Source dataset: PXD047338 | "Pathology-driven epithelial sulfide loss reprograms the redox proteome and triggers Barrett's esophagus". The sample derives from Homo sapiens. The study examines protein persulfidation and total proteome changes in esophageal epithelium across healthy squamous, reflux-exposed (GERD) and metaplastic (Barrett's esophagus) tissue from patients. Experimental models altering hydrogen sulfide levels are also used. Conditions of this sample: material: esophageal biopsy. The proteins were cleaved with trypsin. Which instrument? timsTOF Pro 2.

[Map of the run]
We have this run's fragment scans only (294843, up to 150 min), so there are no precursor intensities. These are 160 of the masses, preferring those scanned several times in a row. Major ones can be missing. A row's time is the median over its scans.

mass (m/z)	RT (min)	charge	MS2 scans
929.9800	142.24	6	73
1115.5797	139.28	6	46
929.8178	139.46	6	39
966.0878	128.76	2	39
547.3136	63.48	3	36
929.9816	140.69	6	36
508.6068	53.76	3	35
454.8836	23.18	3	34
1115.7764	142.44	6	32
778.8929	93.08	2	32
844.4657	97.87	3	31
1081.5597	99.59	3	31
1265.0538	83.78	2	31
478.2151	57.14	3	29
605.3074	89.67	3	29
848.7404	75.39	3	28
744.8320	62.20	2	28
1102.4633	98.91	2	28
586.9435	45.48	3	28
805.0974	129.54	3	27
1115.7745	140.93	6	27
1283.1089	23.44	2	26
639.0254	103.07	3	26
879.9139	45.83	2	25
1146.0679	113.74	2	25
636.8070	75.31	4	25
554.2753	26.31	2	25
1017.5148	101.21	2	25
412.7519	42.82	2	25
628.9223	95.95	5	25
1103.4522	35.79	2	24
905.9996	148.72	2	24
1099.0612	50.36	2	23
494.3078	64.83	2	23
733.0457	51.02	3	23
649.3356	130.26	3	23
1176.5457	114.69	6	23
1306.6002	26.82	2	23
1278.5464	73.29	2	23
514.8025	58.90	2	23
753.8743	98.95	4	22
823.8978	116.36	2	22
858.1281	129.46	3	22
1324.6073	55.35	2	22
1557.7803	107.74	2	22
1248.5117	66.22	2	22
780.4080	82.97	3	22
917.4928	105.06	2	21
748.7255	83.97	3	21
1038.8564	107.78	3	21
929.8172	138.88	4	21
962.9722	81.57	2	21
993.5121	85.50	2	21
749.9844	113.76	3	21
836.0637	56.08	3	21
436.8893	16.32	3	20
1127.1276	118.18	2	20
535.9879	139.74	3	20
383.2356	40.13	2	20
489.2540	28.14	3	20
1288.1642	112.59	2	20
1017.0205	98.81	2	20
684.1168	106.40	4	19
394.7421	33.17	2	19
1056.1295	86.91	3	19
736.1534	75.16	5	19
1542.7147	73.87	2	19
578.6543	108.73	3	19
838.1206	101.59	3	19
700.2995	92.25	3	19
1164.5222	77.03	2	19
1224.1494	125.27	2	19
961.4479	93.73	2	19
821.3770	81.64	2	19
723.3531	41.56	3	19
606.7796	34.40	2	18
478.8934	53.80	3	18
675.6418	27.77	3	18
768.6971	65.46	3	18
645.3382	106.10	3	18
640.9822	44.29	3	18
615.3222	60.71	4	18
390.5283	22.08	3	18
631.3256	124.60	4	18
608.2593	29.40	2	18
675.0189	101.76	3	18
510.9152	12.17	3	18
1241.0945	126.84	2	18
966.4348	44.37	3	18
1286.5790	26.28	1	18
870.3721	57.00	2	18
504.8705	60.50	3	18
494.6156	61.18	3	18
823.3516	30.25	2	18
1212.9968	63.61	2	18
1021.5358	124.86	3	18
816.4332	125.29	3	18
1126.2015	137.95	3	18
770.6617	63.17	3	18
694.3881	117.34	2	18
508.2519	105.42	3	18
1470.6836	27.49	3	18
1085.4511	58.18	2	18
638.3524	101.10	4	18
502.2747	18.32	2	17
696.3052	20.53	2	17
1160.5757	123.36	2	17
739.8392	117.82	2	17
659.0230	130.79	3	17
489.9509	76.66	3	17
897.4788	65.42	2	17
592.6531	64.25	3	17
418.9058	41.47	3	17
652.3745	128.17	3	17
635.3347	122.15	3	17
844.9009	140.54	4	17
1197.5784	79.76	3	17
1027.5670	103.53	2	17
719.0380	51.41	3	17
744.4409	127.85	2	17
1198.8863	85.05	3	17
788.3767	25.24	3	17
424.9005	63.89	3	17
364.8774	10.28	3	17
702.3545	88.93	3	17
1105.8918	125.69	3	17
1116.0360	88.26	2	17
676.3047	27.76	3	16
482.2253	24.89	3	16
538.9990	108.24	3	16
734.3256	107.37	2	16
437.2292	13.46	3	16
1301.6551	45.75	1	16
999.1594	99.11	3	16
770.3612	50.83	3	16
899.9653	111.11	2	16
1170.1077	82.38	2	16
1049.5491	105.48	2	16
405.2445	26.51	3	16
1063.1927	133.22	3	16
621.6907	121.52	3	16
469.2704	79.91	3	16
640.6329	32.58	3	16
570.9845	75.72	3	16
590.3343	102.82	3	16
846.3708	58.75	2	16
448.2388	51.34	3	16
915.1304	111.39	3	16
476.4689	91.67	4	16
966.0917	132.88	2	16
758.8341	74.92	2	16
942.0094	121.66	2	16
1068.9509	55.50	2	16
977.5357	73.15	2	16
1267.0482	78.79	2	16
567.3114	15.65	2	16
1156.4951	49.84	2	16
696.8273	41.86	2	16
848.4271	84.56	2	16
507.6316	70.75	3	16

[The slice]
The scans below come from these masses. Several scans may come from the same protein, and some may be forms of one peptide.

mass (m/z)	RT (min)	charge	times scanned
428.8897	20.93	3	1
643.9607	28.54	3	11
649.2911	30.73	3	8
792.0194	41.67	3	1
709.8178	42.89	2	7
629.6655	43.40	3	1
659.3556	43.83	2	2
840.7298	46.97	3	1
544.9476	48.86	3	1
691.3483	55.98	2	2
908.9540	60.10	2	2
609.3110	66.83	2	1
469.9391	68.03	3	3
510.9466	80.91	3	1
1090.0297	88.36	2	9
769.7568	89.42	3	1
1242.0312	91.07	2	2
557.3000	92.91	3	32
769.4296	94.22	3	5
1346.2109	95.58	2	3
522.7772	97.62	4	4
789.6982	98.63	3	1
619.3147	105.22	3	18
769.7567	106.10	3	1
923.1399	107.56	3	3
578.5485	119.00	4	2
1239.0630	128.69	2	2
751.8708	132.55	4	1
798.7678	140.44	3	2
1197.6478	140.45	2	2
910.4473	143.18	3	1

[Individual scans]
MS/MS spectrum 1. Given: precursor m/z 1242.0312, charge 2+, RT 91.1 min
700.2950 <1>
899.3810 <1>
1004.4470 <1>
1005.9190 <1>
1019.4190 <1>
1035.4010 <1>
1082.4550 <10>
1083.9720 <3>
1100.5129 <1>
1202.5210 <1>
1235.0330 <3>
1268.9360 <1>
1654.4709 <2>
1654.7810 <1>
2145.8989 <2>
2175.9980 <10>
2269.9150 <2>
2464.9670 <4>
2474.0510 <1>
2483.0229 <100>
Peak identities:
ion	m/z
y20(2+)	1082.46
b7	700.30
b10	1019.42
y20-H2O	2145.90
prec	2483.02
Putative peptide: DGFPGPEDFGPEENFDASEEAAR
ID confidence: 0.60
From: pre-mRNA 3' end processing protein WDR33 (WDR33, Q9C0J8), if the peptide is right

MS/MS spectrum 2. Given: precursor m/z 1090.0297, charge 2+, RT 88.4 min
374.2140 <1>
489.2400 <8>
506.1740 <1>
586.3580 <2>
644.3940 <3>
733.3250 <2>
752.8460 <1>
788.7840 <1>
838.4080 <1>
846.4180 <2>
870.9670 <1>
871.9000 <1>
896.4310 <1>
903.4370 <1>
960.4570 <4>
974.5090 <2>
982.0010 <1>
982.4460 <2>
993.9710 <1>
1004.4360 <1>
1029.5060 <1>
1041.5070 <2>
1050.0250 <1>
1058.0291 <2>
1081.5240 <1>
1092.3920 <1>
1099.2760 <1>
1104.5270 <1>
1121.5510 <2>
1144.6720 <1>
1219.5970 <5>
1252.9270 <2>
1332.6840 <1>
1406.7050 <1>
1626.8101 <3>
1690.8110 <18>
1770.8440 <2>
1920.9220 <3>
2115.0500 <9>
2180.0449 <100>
Peak identities:
ion	m/z
y5	586.36
y11	1219.60
y12	1332.68
b6	733.33
b9	960.46
b10-H2O	1041.51
prec-CH4SO(2+)	1058.03
prec-NH3(2+)	1081.52
Putative peptide: MLLDPM[+31.9898]GGIVM[+15.9949]TNDGNAILR
ID confidence: 0.25
Close rivals: M[+31.9898]LLDPMGGIVM[+15.9949]TNDGNAILR - 0.15
Same sequence; the site is what is uncertain.
From: T-complex protein 1 subunit gamma (CCT3, P49368), if the peptide is right

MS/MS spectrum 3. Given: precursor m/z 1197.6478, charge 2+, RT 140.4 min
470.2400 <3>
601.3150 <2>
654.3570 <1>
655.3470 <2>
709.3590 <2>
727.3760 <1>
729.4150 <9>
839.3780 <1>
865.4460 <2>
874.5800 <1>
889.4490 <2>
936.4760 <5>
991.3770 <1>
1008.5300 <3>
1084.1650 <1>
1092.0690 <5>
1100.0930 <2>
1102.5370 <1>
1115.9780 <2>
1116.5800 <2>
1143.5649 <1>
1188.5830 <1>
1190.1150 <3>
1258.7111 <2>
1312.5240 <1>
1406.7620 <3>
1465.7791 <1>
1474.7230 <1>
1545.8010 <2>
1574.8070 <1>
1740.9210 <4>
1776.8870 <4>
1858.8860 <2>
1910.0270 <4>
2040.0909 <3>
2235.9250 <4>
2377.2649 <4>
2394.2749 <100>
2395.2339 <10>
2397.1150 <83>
Peak identities:
ion	m/z
y13(2+)	729.42
y16	1740.92
b7	654.36
b11	1008.53
prec	2394.27
Putative peptide: VLGSEPAPVSAETLLSQAVEQLR
ID confidence: 0.60
From: Pleckstrin homology domain-containing family O member 2 (PLEKHO2, Q8TD55), if the peptide is right

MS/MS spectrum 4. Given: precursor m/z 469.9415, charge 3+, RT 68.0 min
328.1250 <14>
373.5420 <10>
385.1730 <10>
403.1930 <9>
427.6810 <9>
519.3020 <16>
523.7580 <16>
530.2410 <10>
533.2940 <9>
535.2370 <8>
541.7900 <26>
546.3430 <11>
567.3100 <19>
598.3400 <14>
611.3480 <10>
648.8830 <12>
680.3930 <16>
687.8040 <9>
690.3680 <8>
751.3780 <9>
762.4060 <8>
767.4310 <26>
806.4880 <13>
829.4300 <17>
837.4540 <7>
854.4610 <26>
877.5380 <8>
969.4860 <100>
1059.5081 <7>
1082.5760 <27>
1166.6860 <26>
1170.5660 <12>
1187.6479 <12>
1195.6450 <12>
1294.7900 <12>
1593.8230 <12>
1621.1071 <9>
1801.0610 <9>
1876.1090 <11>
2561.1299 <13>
Peak identities:
ion	m/z
y4	567.31
y5	680.39
y6	767.43
y7	854.46
y8	969.49
y9	1082.58
y9(2+)	541.79
y10	1195.65
y10(2+)	598.34
Putative peptide: IVLLDSSLEYKK
ID confidence: 0.99
From: T-complex protein 1 subunit gamma (CCT3, P49368)

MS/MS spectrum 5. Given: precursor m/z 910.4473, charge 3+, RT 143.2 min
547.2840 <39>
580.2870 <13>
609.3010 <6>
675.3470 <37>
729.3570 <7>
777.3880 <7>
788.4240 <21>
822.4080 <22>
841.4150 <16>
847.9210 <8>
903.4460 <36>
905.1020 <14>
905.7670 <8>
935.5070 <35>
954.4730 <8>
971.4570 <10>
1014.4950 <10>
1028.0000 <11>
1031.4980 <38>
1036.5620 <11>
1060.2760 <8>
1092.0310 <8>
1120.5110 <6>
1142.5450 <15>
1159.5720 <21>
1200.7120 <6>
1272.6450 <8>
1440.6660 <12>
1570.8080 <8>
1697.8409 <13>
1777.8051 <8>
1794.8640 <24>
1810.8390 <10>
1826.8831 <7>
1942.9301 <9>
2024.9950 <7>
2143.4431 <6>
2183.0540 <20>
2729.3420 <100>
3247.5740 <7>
Peak identities:
ion	m/z
y5	547.28
y7	788.42
y8	903.45
y9	1031.50
y10	1159.57
y10(2+)	580.29
y11	1272.65
y15	1794.86
y16(2+)	954.47
b6	675.35
b7	822.41
b8	935.51
b9	1036.56
b12(2+)	729.36
b13	1570.81
b15	1826.88
b16(2+)	971.46
b17(2+)	1028.00
b18	2183.05
b18(2+)	1092.03
y9-NH3	1014.50
y10-NH3	1142.55
y15-NH3	1777.81
b12-NH3	1440.67
b13-NH3(2+)	777.39
b14-NH3(2+)	841.42
prec	2729.34
Putative peptide: GKDNFLFITYEELQQDLQGSVER
ID confidence: 0.99
From: Sulfotransferase 2B1 (SULT2B1, O00204)

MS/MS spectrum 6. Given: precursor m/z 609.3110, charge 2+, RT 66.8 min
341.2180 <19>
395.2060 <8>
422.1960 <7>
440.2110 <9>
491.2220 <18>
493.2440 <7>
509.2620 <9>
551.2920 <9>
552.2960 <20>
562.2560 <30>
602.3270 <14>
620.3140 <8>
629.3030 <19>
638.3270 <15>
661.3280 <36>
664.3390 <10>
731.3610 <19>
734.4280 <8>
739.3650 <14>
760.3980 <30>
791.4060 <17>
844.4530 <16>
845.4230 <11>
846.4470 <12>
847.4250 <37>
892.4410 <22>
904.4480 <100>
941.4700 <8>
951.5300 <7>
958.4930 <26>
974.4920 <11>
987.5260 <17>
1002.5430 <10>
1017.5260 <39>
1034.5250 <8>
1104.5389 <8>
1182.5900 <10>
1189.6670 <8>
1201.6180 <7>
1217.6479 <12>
Peak identities:
ion	m/z
y4	491.22
y5	562.26
y6	661.33
y7	760.40
y8	847.43
y9	904.45
y10	1017.53
y10(2+)	509.26
b5-H2O	440.21
b9-H2O	846.45
b11-H2O	1034.53
Putative peptide: EALGSVVAHSTF
ID confidence: 0.99
From: Sulfotransferase 2B1 (SULT2B1, O00204)

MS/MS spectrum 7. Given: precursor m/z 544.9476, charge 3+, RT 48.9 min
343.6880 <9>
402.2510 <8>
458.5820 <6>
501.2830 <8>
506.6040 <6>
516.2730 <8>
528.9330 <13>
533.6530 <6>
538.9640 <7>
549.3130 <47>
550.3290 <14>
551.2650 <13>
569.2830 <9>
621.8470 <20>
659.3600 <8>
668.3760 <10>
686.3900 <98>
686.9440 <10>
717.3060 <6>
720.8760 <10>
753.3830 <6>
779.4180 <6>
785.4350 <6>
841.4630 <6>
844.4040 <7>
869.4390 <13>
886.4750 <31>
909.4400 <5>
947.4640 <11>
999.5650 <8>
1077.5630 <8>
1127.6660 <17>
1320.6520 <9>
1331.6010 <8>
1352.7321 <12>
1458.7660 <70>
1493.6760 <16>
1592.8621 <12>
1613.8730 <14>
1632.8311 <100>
Peak identities:
ion	m/z
y3	402.25
y4	549.31
y5(2+)	343.69
y6	785.44
y7	886.48
y8	999.57
y9	1127.67
y10(2+)	621.85
y12	1458.77
b9	947.46
y12-H2O(2+)	720.88
prec	1632.83
Putative peptide: SSSEDKITVHFINR
ID confidence: 0.99
From: Adrenodoxin, mitochondrial (FDX1, P10109)

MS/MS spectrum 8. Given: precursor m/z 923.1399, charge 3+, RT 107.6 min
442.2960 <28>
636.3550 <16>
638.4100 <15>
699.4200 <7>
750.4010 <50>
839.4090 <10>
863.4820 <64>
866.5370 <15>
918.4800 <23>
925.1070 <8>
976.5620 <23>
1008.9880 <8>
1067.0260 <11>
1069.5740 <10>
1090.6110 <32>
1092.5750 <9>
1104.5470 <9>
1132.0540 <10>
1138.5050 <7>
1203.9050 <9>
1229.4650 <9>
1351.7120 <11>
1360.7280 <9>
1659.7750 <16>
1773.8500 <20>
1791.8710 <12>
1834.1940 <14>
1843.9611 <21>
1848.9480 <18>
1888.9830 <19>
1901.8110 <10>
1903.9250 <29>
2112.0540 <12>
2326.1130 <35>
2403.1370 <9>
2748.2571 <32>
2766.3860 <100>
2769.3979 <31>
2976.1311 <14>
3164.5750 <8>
Peak identities:
ion	m/z
y6	636.36
y7	750.40
y8	863.48
y9	976.56
y10	1090.61
y21	2326.11
b4	442.30
b8	866.54
b15(2+)	839.41
b16	1791.87
b15-H2O	1659.78
b16-H2O	1773.85
Putative peptide: KISIPVDISDSDM[+15.9949]M[+15.9949]LNIINSSITTK
ID confidence: 0.90
From: T-complex protein 1 subunit gamma (CCT3, P49368)

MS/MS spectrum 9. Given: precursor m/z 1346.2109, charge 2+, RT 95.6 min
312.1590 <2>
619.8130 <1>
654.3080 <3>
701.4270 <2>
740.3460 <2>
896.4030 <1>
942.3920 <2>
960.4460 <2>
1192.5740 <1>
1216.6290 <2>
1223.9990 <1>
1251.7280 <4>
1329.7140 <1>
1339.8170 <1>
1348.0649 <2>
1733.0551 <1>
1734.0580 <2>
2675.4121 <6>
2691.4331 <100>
Peak identities:
ion	m/z
y7	701.43
y13	1251.73
b6-NH3	654.31
b7-H2O	740.35
prec	2691.43
Putative peptide: QETAQISSNPPTSVPTAPALSSVIAPK
ID confidence: 0.60
From: TOM1-like protein 1 (TOM1L1, O75674), if the peptide is right

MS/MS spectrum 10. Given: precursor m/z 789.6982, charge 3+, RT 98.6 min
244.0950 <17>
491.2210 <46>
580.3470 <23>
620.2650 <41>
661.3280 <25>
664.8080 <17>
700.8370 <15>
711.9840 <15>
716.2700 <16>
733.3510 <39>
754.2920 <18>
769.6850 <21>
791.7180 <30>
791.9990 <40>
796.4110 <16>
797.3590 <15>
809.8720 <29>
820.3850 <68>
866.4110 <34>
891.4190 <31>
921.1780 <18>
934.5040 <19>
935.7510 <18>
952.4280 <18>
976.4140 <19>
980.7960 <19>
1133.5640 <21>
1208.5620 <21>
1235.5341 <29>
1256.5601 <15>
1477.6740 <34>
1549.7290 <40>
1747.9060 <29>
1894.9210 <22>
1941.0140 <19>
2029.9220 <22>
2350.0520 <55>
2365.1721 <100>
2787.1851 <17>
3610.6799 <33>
Peak identities: no assignments
Putative peptide: unidentified

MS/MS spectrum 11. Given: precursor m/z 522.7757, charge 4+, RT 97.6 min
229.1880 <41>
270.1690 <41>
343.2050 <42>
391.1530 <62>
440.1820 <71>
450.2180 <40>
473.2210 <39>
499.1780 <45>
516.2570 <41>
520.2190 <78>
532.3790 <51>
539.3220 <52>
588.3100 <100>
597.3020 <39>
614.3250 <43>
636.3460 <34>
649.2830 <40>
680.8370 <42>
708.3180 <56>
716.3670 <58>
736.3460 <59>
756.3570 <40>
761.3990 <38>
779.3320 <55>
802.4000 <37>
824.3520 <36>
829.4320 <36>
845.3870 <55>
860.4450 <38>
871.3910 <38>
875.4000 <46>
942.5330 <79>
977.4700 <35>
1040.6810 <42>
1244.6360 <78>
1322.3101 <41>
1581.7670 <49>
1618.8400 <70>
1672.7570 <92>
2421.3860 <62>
Peak identities:
ion	m/z
y5	588.31
y6	716.37
y8	942.53
y14	1618.84
y15(2+)	860.45
Putative peptide: IIAATIENAQPILQIDNAR with an aluminium ion in place of three protons (+23.958 Da) (unlocalised)
ID confidence: 0.40
From: Keratin, type I cytoskeletal 16 (KRT16, P08779) (or a close relative), a common contaminant, if the peptide is right

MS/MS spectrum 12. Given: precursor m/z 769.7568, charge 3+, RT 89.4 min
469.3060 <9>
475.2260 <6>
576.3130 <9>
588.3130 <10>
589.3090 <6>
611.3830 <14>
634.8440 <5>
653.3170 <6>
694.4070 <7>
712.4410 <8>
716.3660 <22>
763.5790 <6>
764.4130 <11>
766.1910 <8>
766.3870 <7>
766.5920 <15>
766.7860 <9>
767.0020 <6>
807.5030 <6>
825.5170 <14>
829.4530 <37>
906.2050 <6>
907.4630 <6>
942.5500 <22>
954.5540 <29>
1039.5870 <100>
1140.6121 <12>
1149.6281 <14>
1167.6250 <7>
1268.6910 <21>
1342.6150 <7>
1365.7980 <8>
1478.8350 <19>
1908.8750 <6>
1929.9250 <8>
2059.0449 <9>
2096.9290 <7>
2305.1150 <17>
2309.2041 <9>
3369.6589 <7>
Peak identities:
ion	m/z
y4	475.23
y5	588.31
y6	716.37
y7	829.45
y8	942.55
y9	1039.59
y10	1167.63
b4	469.31
b6	611.38
b7	712.44
b8	825.52
b9	954.55
b11	1140.61
b12	1268.69
b12(2+)	634.84
b14	1478.84
y10-H2O	1149.63
b8-H2O	807.50
Putative peptide: NKIIAATIEN[+0.9840]AQPILQIDNAR
ID confidence: 0.95
From: Keratin, type I cytoskeletal 16 (KRT16, P08779) (or a close relative), a common contaminant

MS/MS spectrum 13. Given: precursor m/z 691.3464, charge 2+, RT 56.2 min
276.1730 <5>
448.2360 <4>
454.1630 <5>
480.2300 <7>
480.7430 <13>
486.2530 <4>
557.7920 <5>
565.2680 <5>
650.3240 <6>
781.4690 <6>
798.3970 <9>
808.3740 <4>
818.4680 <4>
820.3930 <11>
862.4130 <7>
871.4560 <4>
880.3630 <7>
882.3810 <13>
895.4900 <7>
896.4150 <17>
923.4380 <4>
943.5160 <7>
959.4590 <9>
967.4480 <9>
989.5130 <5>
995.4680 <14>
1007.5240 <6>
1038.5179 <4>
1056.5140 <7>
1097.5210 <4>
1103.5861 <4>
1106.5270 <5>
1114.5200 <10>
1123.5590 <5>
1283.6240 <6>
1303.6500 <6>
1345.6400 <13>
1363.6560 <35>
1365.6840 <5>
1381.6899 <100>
Peak identities:
ion	m/z
y5	565.27
y8	862.41
y9	959.46
y9(2+)	480.23
y10	1106.53
b2	276.17
y9-CH4SO(2+)	448.24
prec	1381.69
Putative peptide: FKFPPAEGVSM[+15.9949]R
ID confidence: 0.90
From: Transmembrane protease serine 11B (TMPRSS11B, Q86T26)

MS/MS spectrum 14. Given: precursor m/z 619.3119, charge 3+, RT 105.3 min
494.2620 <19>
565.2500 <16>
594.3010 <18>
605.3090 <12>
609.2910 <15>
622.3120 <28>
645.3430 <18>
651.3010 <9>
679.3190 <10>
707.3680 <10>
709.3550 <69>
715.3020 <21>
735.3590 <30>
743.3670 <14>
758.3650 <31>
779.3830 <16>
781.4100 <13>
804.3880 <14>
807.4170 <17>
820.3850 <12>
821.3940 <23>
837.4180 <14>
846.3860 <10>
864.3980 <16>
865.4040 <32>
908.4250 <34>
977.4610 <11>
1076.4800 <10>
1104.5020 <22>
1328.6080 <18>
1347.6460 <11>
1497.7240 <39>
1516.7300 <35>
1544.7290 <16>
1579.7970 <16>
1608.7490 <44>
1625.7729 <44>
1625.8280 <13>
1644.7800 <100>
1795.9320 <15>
Peak identities:
ion	m/z
y4	494.26
y5	622.31
y6	709.36
y7	837.42
y13(2+)	758.37
y7-NH3	820.39
y11-NH3	1328.61
y13-H2O	1497.72
y14-H2O	1625.77
Putative peptide: VLQGLEIELQSQLSM[+15.9949]K plus an aluminium ion in place of three protons (+23.958 Da), site not determined
ID confidence: 0.40
From: Keratin, type I cytoskeletal 16 (KRT16, P08779) (or a close relative), a common contaminant, if the peptide is right

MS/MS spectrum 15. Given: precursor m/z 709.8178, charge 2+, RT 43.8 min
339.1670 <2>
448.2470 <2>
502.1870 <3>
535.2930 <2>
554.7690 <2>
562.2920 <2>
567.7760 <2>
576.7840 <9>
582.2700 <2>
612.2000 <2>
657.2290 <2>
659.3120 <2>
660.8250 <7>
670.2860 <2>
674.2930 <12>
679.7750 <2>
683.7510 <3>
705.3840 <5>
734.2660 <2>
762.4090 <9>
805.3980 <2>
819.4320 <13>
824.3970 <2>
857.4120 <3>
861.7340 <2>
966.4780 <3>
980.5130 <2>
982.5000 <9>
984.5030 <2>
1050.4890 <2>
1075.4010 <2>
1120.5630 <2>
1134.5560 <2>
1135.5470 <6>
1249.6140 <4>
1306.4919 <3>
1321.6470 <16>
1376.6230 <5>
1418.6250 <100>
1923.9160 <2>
Peak identities:
ion	m/z
y4	448.25
y5	535.29
y7	705.38
y8	762.41
y9	819.43
y10	982.50
y13(2+)	674.29
b6	657.23
y12-H3PO4(2+)	576.78
y13-H3PO4	1249.61
b4-H3PO4	339.17
prec-H3PO4(2+)	660.83
prec	1418.63
Putative peptide: APST[+79.9663]YGGGLSVSSR
ID confidence: 0.55
Close rivals: APS[+79.9663]TYGGGLSVSSR - 0.45
Same sequence; the site is what is uncertain.
From: Keratin, type I cytoskeletal 16 (KRT16, P08779) (or a close relative), a common contaminant

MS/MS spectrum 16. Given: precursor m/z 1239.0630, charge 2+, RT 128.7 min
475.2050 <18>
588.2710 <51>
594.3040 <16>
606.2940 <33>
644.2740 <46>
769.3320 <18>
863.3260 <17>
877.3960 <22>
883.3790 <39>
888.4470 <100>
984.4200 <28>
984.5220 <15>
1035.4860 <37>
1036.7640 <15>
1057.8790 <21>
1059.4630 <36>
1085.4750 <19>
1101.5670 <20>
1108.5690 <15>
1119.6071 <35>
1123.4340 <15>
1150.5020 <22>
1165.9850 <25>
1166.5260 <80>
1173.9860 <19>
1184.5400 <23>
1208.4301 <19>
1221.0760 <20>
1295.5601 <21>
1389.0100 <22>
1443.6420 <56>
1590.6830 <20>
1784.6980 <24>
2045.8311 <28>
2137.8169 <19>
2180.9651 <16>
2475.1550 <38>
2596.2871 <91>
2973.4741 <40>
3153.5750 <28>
Peak identities:
ion	m/z
y8	888.45
y9	1035.49
b6	769.33
b7	883.38
b8	984.42
b9	1085.48
b10	1184.54
b5-H2O	588.27
b10-H2O	1166.53
b11-H2O	1295.56
Putative peptide: DIETFYNTTVEEM[+15.9949]PM[+15.9949]NVADLI
ID confidence: 0.90
From: Eukaryotic initiation factor 4A-II (EIF4A2, Q14240)

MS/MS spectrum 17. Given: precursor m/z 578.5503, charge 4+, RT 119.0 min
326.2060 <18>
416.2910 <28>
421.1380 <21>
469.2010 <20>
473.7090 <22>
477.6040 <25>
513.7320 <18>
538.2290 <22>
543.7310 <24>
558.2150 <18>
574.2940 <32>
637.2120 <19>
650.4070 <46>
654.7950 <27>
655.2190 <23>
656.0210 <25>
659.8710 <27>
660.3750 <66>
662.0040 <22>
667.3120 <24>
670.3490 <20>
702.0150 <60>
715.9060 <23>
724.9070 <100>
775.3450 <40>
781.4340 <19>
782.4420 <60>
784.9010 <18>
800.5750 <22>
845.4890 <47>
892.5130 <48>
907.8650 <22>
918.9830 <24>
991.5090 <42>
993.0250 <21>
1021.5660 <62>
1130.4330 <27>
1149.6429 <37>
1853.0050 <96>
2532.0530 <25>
Peak identities:
ion	m/z
y3	416.29
y5	650.41
y7	892.51
y8	1021.57
y9	1149.64
y11(2+)	660.38
y12(2+)	724.91
y13(2+)	781.43
y14(2+)	845.49
y15	1853.01
y16(2+)	991.51
y12-H2O(2+)	715.91
prec-NH3(4+)	574.29
int EM[+31.9898]Q	421.14
Putative peptide: TDLEM[+31.9898]QIEGLKEELAYLRK
ID confidence: 0.85
From: Keratin, type I cytoskeletal 16 (KRT16, P08779) (or a close relative), a common contaminant

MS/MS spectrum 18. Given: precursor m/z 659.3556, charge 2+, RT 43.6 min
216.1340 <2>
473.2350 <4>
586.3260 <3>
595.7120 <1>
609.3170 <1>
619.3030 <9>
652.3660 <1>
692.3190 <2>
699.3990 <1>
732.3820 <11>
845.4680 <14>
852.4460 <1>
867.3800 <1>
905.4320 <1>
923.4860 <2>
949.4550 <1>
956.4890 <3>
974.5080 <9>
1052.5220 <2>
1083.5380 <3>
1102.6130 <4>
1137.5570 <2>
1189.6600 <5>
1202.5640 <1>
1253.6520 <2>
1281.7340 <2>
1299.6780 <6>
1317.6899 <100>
Peak identities:
ion	m/z
y5	619.30
y6	732.38
y7	845.47
y8	974.51
y9	1102.61
y10	1189.66
b5	473.24
b6	586.33
b7	699.40
y8-H2O	956.49
prec	1317.69
Putative peptide: GASKEILSEVER
ID confidence: 0.99
From: T-complex protein 1 subunit gamma (CCT3, P49368)

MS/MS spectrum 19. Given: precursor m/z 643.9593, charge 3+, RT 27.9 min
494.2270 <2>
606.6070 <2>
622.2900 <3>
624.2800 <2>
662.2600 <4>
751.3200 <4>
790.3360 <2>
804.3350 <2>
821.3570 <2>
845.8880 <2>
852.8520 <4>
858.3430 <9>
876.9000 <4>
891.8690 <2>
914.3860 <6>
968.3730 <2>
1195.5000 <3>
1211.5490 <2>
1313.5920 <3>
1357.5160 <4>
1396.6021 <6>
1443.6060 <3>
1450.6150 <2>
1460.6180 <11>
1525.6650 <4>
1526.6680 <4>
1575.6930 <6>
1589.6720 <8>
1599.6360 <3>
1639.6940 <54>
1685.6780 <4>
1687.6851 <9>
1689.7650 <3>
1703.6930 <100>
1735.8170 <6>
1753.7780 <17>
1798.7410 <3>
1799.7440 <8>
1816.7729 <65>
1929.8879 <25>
Peak identities:
ion	m/z
y4	494.23
y5	622.29
y6	751.32
y7	914.39
y10	1313.59
y11	1460.62
y12	1589.67
y13	1703.69
y14	1816.77
y11-NH3	1443.61
y12-CH4SO	1525.67
y13-CH4SO	1639.69
y13-H2O	1685.68
y14-H2O	1798.74
y14-NH3	1799.74
y12-CH4SO 13C	1526.67
Putative peptide: ILNEM[+15.9949]RDQYEQM[+15.9949]AEK
ID confidence: 0.99
From: Keratin, type I cytoskeletal 16 (KRT16, P08779) (or a close relative), a common contaminant

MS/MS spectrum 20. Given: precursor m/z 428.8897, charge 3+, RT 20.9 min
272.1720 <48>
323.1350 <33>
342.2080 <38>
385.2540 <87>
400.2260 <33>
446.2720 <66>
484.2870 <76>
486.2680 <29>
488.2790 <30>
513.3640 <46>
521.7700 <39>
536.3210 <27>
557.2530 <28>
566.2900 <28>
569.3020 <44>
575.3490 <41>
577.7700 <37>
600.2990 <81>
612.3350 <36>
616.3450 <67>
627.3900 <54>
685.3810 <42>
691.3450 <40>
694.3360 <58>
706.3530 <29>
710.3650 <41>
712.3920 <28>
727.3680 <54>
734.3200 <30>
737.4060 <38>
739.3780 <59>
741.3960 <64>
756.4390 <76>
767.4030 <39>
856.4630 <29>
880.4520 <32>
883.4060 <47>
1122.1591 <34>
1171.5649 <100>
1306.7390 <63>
Peak identities:
ion	m/z
y2	272.17
y3	385.25
y5	627.39
y6	756.44
y9(2+)	521.77
y10	1171.56
y10-NH3(2+)	577.77
Putative peptide: IEGDNENKLPR
ID confidence: 0.99
From: RNA-binding protein FXR1 (FXR1, P51114)

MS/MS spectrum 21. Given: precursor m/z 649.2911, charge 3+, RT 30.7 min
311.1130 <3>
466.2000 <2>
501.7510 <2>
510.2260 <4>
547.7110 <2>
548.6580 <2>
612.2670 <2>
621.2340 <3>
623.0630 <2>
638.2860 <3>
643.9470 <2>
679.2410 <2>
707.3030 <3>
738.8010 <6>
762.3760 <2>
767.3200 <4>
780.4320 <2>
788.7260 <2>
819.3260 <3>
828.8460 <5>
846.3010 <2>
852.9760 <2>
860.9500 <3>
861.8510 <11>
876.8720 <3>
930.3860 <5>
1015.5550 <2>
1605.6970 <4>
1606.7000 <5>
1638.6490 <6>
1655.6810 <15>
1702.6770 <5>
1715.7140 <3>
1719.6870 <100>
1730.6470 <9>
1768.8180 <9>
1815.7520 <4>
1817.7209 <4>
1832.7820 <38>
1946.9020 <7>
Against scan 19, this peptide measures about 16.00 Da heavier. Moved by the same mass: that scan's y4 to 510.23, y5 to 638.29, y6 to 767.32, y7 to 930.39, y13 to 1719.69.
Peak identities:
ion	m/z
y4	510.23
y5	638.29
y6	767.32
y7	930.39
y11(2+)	738.80
y13	1719.69
y14	1832.78
y13-NH3	1702.68
y14-NH3	1815.75
Putative peptide: ILNEM[+15.9949]RDQYEQM[+31.9898]AEK
ID confidence: 0.85
From: Keratin, type I cytoskeletal 16 (KRT16, P08779) (or a close relative), a common contaminant

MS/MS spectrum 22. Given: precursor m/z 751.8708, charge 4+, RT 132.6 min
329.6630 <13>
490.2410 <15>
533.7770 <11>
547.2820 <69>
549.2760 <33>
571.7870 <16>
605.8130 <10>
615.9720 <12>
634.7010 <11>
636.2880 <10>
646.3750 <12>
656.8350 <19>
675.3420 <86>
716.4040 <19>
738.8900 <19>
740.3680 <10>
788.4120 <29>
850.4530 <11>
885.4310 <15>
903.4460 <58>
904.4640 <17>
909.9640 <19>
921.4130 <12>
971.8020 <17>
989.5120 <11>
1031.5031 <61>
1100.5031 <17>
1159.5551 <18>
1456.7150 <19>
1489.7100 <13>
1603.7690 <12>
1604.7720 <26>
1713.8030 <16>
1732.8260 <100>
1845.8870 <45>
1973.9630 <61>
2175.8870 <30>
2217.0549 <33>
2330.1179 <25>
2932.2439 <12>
Against scan 5, the neutral mass is about 275.13 Da heavier. Recurring here: scan 5's y5, y7, y8, y9 and y10.
Peak identities:
ion	m/z
y5	547.28
y6	675.34
y7	788.41
y8	903.45
y9	1031.50
y10	1159.56
b9(2+)	549.28
b10(2+)	605.81
b13	1603.77
b14	1732.83
b15	1845.89
b15(3+)	615.97
b16	1973.96
b18	2217.05
b19	2330.12
y6-NH3(2+)	329.66
y8-H2O	885.43
b12-H2O	1456.72
b18-NH3(2+)	1100.50
Putative peptide: M[+15.9949]KGKDNFLFITYEELQQDLQGSVER
ID confidence: 0.90
From: Sulfotransferase 2B1 (SULT2B1, O00204)

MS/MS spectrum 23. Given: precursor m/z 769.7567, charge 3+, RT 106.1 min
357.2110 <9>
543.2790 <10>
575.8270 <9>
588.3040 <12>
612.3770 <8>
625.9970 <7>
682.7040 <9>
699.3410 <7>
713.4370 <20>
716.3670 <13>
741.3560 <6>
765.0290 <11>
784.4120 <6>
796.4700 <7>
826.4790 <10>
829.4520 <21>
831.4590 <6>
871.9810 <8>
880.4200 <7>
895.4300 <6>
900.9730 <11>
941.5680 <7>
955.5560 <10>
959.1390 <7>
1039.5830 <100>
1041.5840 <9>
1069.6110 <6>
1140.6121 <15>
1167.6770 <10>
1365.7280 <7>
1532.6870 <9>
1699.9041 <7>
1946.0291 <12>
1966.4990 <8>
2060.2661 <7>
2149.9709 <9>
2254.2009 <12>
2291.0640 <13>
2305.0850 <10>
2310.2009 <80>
The same precursor as scan 12, but 17 min later. A modification may sit on another residue here, which would move the fragments between the two sites. Shared peaks include scan 12's b11, y5, y6, y7 and y9.
Peak identities:
ion	m/z
y5	588.30
y6	716.37
y7	829.45
y9	1039.58
b3	357.21
b6	612.38
b9	955.56
b11	1140.61
b13	1365.73
b15(2+)	796.47
y6-NH3	699.34
Putative peptide: N[+0.9840]KIIAATIENAQPILQIDNAR
ID confidence: 0.90
From: Keratin, type I cytoskeletal 16 (KRT16, P08779) (or a close relative), a common contaminant

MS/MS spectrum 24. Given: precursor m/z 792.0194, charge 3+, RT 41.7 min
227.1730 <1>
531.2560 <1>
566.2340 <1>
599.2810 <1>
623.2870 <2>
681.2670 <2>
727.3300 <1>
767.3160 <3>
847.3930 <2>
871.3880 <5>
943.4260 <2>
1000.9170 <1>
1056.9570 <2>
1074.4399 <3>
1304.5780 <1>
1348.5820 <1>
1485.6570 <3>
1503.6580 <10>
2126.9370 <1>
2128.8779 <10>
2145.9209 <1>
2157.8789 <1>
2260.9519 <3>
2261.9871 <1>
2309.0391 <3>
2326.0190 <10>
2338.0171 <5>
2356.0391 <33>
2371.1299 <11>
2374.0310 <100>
Peak identities:
ion	m/z
y5	599.28
y6	727.33
y8	871.39
y16(2+)	847.39
y20(2+)	1074.44
y21	2260.95
b2	227.17
b6	681.27
b12	1304.58
b14	1503.66
b20(2+)	1056.96
y19-H2O(2+)	1000.92
b14-H2O	1485.66
prec	2374.03
Putative peptide: LLEGEDAHLSSQQASGQSYSSR with an aluminium ion in place of three protons (+23.958 Da) (unlocalised)
ID confidence: 0.40
From: Keratin, type I cytoskeletal 16 (KRT16, P08779) (or a close relative), a common contaminant, if the peptide is right

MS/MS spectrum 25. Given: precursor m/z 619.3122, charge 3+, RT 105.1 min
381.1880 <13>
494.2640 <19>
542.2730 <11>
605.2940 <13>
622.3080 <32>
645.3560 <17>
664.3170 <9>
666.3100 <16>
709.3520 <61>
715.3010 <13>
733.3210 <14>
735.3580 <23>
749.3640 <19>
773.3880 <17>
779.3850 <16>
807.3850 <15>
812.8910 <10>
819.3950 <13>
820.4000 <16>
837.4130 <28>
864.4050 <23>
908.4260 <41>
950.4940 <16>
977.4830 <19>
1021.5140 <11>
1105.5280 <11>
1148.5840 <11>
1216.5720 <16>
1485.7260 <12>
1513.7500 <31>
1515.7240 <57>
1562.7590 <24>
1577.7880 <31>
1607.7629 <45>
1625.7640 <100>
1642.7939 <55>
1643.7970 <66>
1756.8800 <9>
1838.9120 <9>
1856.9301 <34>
Peak identities:
ion	m/z
y4	494.26
y6	709.35
y7	837.41
y8	950.49
y10	1216.57
y13	1515.72
y14	1643.80
y15	1756.88
y5-NH3	605.29
y6-CH4SO	645.36
y7-H2O	819.40
y11-H2O(2+)	664.32
y13-H2O(2+)	749.36
y14-H2O	1625.76
Putative peptide: VLQGLEIELQSQLSM[+15.9949]K and an aluminium ion in place of three protons (+23.958 Da), position not fixed by the fragments
ID confidence: 0.90
From: Keratin, type I cytoskeletal 16 (KRT16, P08779) (or a close relative), a common contaminant

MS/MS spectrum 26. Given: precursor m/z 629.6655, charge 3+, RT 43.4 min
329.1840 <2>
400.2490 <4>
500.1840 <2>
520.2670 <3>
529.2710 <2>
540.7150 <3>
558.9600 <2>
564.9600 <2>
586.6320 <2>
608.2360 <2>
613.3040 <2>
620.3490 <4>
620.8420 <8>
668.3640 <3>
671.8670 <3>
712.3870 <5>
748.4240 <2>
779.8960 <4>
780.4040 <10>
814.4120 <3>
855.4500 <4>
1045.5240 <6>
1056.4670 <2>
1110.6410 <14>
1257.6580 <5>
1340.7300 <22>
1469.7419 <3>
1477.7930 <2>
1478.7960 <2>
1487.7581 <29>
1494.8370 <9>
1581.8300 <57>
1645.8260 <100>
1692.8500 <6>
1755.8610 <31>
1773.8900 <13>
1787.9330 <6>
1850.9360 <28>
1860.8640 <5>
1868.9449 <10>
Peak identities:
ion	m/z
y4	529.27
y10	1110.64
y11(2+)	620.35
y12	1340.73
y14(2+)	779.90
y15	1645.83
y16	1773.89
b3	329.18
b14	1487.76
y15-CH4SO	1581.83
y15-H2O(2+)	814.41
y16-H2O	1755.86
b14-H2O	1469.74
Putative peptide: LQSAM[+15.9949]TEGGVVLREPQR
ID confidence: 0.99
From: Large ribosomal subunit protein uL18m (MRPL18, Q9H0U6)

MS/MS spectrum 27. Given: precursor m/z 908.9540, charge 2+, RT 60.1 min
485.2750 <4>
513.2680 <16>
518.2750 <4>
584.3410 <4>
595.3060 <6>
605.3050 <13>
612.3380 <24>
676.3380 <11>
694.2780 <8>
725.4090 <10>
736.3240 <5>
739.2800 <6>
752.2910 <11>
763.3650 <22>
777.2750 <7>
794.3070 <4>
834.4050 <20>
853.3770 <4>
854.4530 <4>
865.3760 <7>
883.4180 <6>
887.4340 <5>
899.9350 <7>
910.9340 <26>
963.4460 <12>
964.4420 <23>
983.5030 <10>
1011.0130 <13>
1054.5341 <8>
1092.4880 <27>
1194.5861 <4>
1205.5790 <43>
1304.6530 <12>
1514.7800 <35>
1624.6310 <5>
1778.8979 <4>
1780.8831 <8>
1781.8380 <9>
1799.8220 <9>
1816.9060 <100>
Peak identities:
ion	m/z
y5	518.28
y6	605.31
y7	676.34
y8	763.37
y9	834.41
y10	963.45
y11	1092.49
y12	1205.58
y13	1304.65
y15	1514.78
b5	513.27
b6	612.34
b7	725.41
b8	854.45
b9	983.50
b10	1054.53
b6-NH3	595.31
b12-H2O	1194.59
a5	485.28
a6	584.34
prec-H2O(2+)	899.94
prec	1816.91
Putative peptide: TSNPLVLEEASASQAGSR
ID confidence: 0.99
From: ATP-binding cassette sub-family F member 3 (ABCF3, Q9NUQ8)

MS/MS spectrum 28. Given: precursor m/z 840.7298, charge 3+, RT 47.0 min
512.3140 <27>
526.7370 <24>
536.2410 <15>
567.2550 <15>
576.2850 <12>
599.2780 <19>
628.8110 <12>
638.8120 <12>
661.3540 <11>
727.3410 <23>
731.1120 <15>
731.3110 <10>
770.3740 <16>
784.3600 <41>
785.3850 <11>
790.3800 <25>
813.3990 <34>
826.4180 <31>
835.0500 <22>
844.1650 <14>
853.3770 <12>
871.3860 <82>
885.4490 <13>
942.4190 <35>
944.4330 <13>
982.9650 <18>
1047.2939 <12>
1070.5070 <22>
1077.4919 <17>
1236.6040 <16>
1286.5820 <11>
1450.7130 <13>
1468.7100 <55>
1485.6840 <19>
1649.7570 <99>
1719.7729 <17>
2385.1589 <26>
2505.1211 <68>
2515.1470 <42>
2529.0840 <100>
Peak identities:
ion	m/z
y5	599.28
y6	727.34
y7	784.36
y8	871.39
y9	942.42
y10	1070.51
y14	1485.68
b4	512.31
b13	1450.71
y8-H2O	853.38
y10-H2O(2+)	526.74
b20-H2O(2+)	1077.49
prec-NH3(3+)	835.05
Putative peptide: RLLEGE[+14.0157]DAHLSSQQASGQSYSSR
ID confidence: 0.15
Close rivals: RLLEGED[+14.0157]AHLSSQQASGQSYSSR - 0.10
Same sequence; the site is what is uncertain.
From: Keratin, type I cytoskeletal 16 (KRT16, P08779) (or a close relative), a common contaminant, if the peptide is right

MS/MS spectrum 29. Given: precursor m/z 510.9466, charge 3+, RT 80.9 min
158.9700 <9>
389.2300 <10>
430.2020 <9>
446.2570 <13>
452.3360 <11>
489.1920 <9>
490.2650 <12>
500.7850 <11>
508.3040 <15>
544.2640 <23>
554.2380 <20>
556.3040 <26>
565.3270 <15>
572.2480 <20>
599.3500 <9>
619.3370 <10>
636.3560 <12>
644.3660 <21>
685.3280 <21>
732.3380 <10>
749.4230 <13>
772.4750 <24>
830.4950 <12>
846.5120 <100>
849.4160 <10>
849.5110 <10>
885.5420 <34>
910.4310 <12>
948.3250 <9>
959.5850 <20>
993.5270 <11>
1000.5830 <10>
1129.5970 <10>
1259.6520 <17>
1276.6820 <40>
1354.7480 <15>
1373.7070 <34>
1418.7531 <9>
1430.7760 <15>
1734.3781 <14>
Peak identities:
ion	m/z
y4	508.30
y5	636.36
y7	846.51
y8	959.59
b5	572.25
b6	685.33
y5-NH3	619.34
b5-H2O	554.24
int QIFT	490.27
int PIQIF	599.35
Putative peptide: LM[+15.9949]SSHLPIQIFTK
ID confidence: 0.90
From: Sulfotransferase 2B1 (SULT2B1, O00204)

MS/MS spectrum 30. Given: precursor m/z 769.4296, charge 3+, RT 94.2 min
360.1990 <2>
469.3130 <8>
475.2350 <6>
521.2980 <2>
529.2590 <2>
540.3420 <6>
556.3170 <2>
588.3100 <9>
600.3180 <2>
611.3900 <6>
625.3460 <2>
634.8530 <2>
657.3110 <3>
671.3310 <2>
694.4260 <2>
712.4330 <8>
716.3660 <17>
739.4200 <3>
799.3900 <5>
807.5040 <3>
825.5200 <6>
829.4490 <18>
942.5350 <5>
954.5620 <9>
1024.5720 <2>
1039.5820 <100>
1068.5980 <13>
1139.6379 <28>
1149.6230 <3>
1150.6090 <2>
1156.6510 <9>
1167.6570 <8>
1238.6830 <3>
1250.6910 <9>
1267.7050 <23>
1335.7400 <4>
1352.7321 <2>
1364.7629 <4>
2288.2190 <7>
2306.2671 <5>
Against scan 23, the neutral mass is about 0.98 Da lighter. Shared peaks include that scan's y5, y6, y7 and y9. Shifted by that mass: scan 23's b6 to 611.39, b9 to 954.56, b11 to 1139.64, b13 to 1364.76.
Peak identities:
ion	m/z
y3	360.20
y4	475.24
y5	588.31
y6	716.37
y7	829.45
y8	942.54
y9	1039.58
y10	1167.66
y11	1238.68
y12	1352.73
b4	469.31
b5	540.34
b6	611.39
b7	712.43
b8	825.52
b9	954.56
b10	1068.60
b11	1139.64
b12	1267.71
b13	1364.76
b14(2+)	739.42
y10-H2O	1149.62
y10-NH3	1150.61
b7-H2O	694.43
b8-H2O	807.50
b12-NH3	1250.69
b12-H2O(2+)	625.35
prec	2306.27
Putative peptide: NKIIAATIENAQPILQIDNAR
ID confidence: 0.99
From: Keratin, type I cytoskeletal 16 (KRT16, P08779) (or a close relative), a common contaminant

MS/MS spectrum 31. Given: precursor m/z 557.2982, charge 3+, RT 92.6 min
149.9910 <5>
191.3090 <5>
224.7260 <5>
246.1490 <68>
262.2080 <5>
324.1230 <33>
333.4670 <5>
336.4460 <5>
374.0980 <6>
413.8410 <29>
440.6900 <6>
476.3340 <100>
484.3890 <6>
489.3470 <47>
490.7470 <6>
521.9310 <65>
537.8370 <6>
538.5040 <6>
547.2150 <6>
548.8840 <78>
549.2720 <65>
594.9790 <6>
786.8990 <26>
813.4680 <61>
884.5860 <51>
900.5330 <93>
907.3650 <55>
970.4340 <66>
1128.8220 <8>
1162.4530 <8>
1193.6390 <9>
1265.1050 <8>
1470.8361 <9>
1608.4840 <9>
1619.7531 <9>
Peak identities:
ion	m/z
y4(2+)	246.15
b5	549.27
Putative peptide: KGEPHHELPPGSTKR
ID confidence: 0.60
From: Cellular tumor antigen p53 (TP53, P04637), if the peptide is right

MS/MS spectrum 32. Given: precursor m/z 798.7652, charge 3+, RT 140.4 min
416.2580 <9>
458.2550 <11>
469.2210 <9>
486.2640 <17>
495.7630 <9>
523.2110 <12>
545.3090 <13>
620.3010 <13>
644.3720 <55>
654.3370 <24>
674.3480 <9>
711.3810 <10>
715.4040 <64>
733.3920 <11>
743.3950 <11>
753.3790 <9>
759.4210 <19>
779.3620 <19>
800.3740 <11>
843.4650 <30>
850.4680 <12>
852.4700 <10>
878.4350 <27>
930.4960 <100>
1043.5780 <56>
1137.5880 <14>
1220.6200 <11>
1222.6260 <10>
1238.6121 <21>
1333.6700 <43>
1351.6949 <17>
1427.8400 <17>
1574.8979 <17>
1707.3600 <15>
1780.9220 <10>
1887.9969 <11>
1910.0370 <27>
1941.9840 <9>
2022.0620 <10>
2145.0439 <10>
Peak identities:
ion	m/z
y3	416.26
y4	545.31
y5	644.37
y6	715.40
y7	843.47
y8	930.50
y9	1043.58
b5	486.26
b7	654.34
b9	850.47
b12	1137.59
b13	1238.61
b14	1351.69
b8-H2O	733.39
b13-H2O	1220.62
Putative peptide: VLGSEPAPVSAETLLSQAVEQLR
ID confidence: 0.99
From: Pleckstrin homology domain-containing family O member 2 (PLEKHO2, Q8TD55)

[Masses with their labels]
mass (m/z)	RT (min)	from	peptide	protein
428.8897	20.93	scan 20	IEGDNENKLPR	FXR1
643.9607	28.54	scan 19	ILNEM[+15.9949]RDQYEQM[+15.9949]AEK	KRT16 (or a close relative), a contaminant
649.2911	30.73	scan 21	ILNEM[+15.9949]RDQYEQM[+31.9898]AEK	KRT16 (or a close relative), a contaminant
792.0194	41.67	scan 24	LLEGEDAHLSSQQASGQSYSSR and an aluminium ion in place of three protons (+23.958 Da), position not fixed by the fragments (only a guess)	KRT16 (or a close relative), a contaminant, if the peptide is right
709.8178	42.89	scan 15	APST[+79.9663]YGGGLSVSSR (site uncertain)	KRT16 (or a close relative), a contaminant
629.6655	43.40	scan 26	LQSAM[+15.9949]TEGGVVLREPQR	MRPL18
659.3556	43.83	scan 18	GASKEILSEVER	CCT3
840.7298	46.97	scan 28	RLLEGE[+14.0157]DAHLSSQQASGQSYSSR (only a guess)	KRT16 (or a close relative), a contaminant, if the peptide is right
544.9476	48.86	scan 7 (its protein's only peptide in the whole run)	SSSEDKITVHFINR	FDX1 (rests on one peptide)
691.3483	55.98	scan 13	FKFPPAEGVSM[+15.9949]R	TMPRSS11B
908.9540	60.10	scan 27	TSNPLVLEEASASQAGSR	ABCF3
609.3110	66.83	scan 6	EALGSVVAHSTF	SULT2B1
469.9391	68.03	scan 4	IVLLDSSLEYKK	CCT3
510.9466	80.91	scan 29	LM[+15.9949]SSHLPIQIFTK	SULT2B1
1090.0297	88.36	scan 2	MLLDPM[+31.9898]GGIVM[+15.9949]TNDGNAILR (only a guess)	CCT3, if the peptide is right
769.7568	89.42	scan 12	NKIIAATIEN[+0.9840]AQPILQIDNAR	KRT16 (or a close relative), a contaminant
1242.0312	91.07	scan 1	DGFPGPEDFGPEENFDASEEAAR (uncertain)	WDR33, if the peptide is right
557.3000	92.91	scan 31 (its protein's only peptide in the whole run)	KGEPHHELPPGSTKR (uncertain)	TP53, if the peptide is right (rests on one peptide)
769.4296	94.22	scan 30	NKIIAATIENAQPILQIDNAR	KRT16 (or a close relative), a contaminant
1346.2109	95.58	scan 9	QETAQISSNPPTSVPTAPALSSVIAPK (uncertain)	TOM1L1, if the peptide is right
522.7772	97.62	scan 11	IIAATIENAQPILQIDNAR plus an aluminium ion in place of three protons (+23.958 Da), site not determined (only a guess)	KRT16 (or a close relative), a contaminant, if the peptide is right
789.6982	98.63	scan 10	unknown	-
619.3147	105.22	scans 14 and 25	VLQGLEIELQSQLSM[+15.9949]K with an aluminium ion in place of three protons (+23.958 Da) (unlocalised)	KRT16 (or a close relative), a contaminant
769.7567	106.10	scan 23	N[+0.9840]KIIAATIENAQPILQIDNAR	KRT16 (or a close relative), a contaminant
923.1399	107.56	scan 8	KISIPVDISDSDM[+15.9949]M[+15.9949]LNIINSSITTK	CCT3
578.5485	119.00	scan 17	TDLEM[+31.9898]QIEGLKEELAYLRK	KRT16 (or a close relative), a contaminant
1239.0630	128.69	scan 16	DIETFYNTTVEEM[+15.9949]PM[+15.9949]NVADLI	EIF4A2
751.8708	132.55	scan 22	M[+15.9949]KGKDNFLFITYEELQQDLQGSVER	SULT2B1
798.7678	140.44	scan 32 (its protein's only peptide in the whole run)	VLGSEPAPVSAETLLSQAVEQLR	PLEKHO2 (rests on one peptide)
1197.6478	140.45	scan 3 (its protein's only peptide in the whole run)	VLGSEPAPVSAETLLSQAVEQLR (uncertain)	PLEKHO2, if the peptide is right (rests on one peptide)
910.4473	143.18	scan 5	GKDNFLFITYEELQQDLQGSVER	SULT2B1

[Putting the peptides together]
- Scans 4, 8 and 18: 3 peptides of T-complex protein 1 subunit gamma (CCT3, P49368). These scans cover residues 139-163, 238-249 and 378-389 of its 545 residues. Scan 2 may belong here too.
- Scans 5, 6, 22 and 29: 4 peptides of Sulfotransferase 2B1 (SULT2B1, O00204). These scans cover residues 121-133, 199-223 and 235-246 of its 365 residues.
- Scans 12, 15, 17, 19, 21, 23, 25 and 30: 5 peptides of Keratin, type I cytoskeletal 16 (KRT16, P08779), a common contaminant. These scans cover residues 42-55, 176-196, 235-253, 285-299 and 339-354 of its 473 residues. Scans 11, 14, 24 and 28 may belong here too.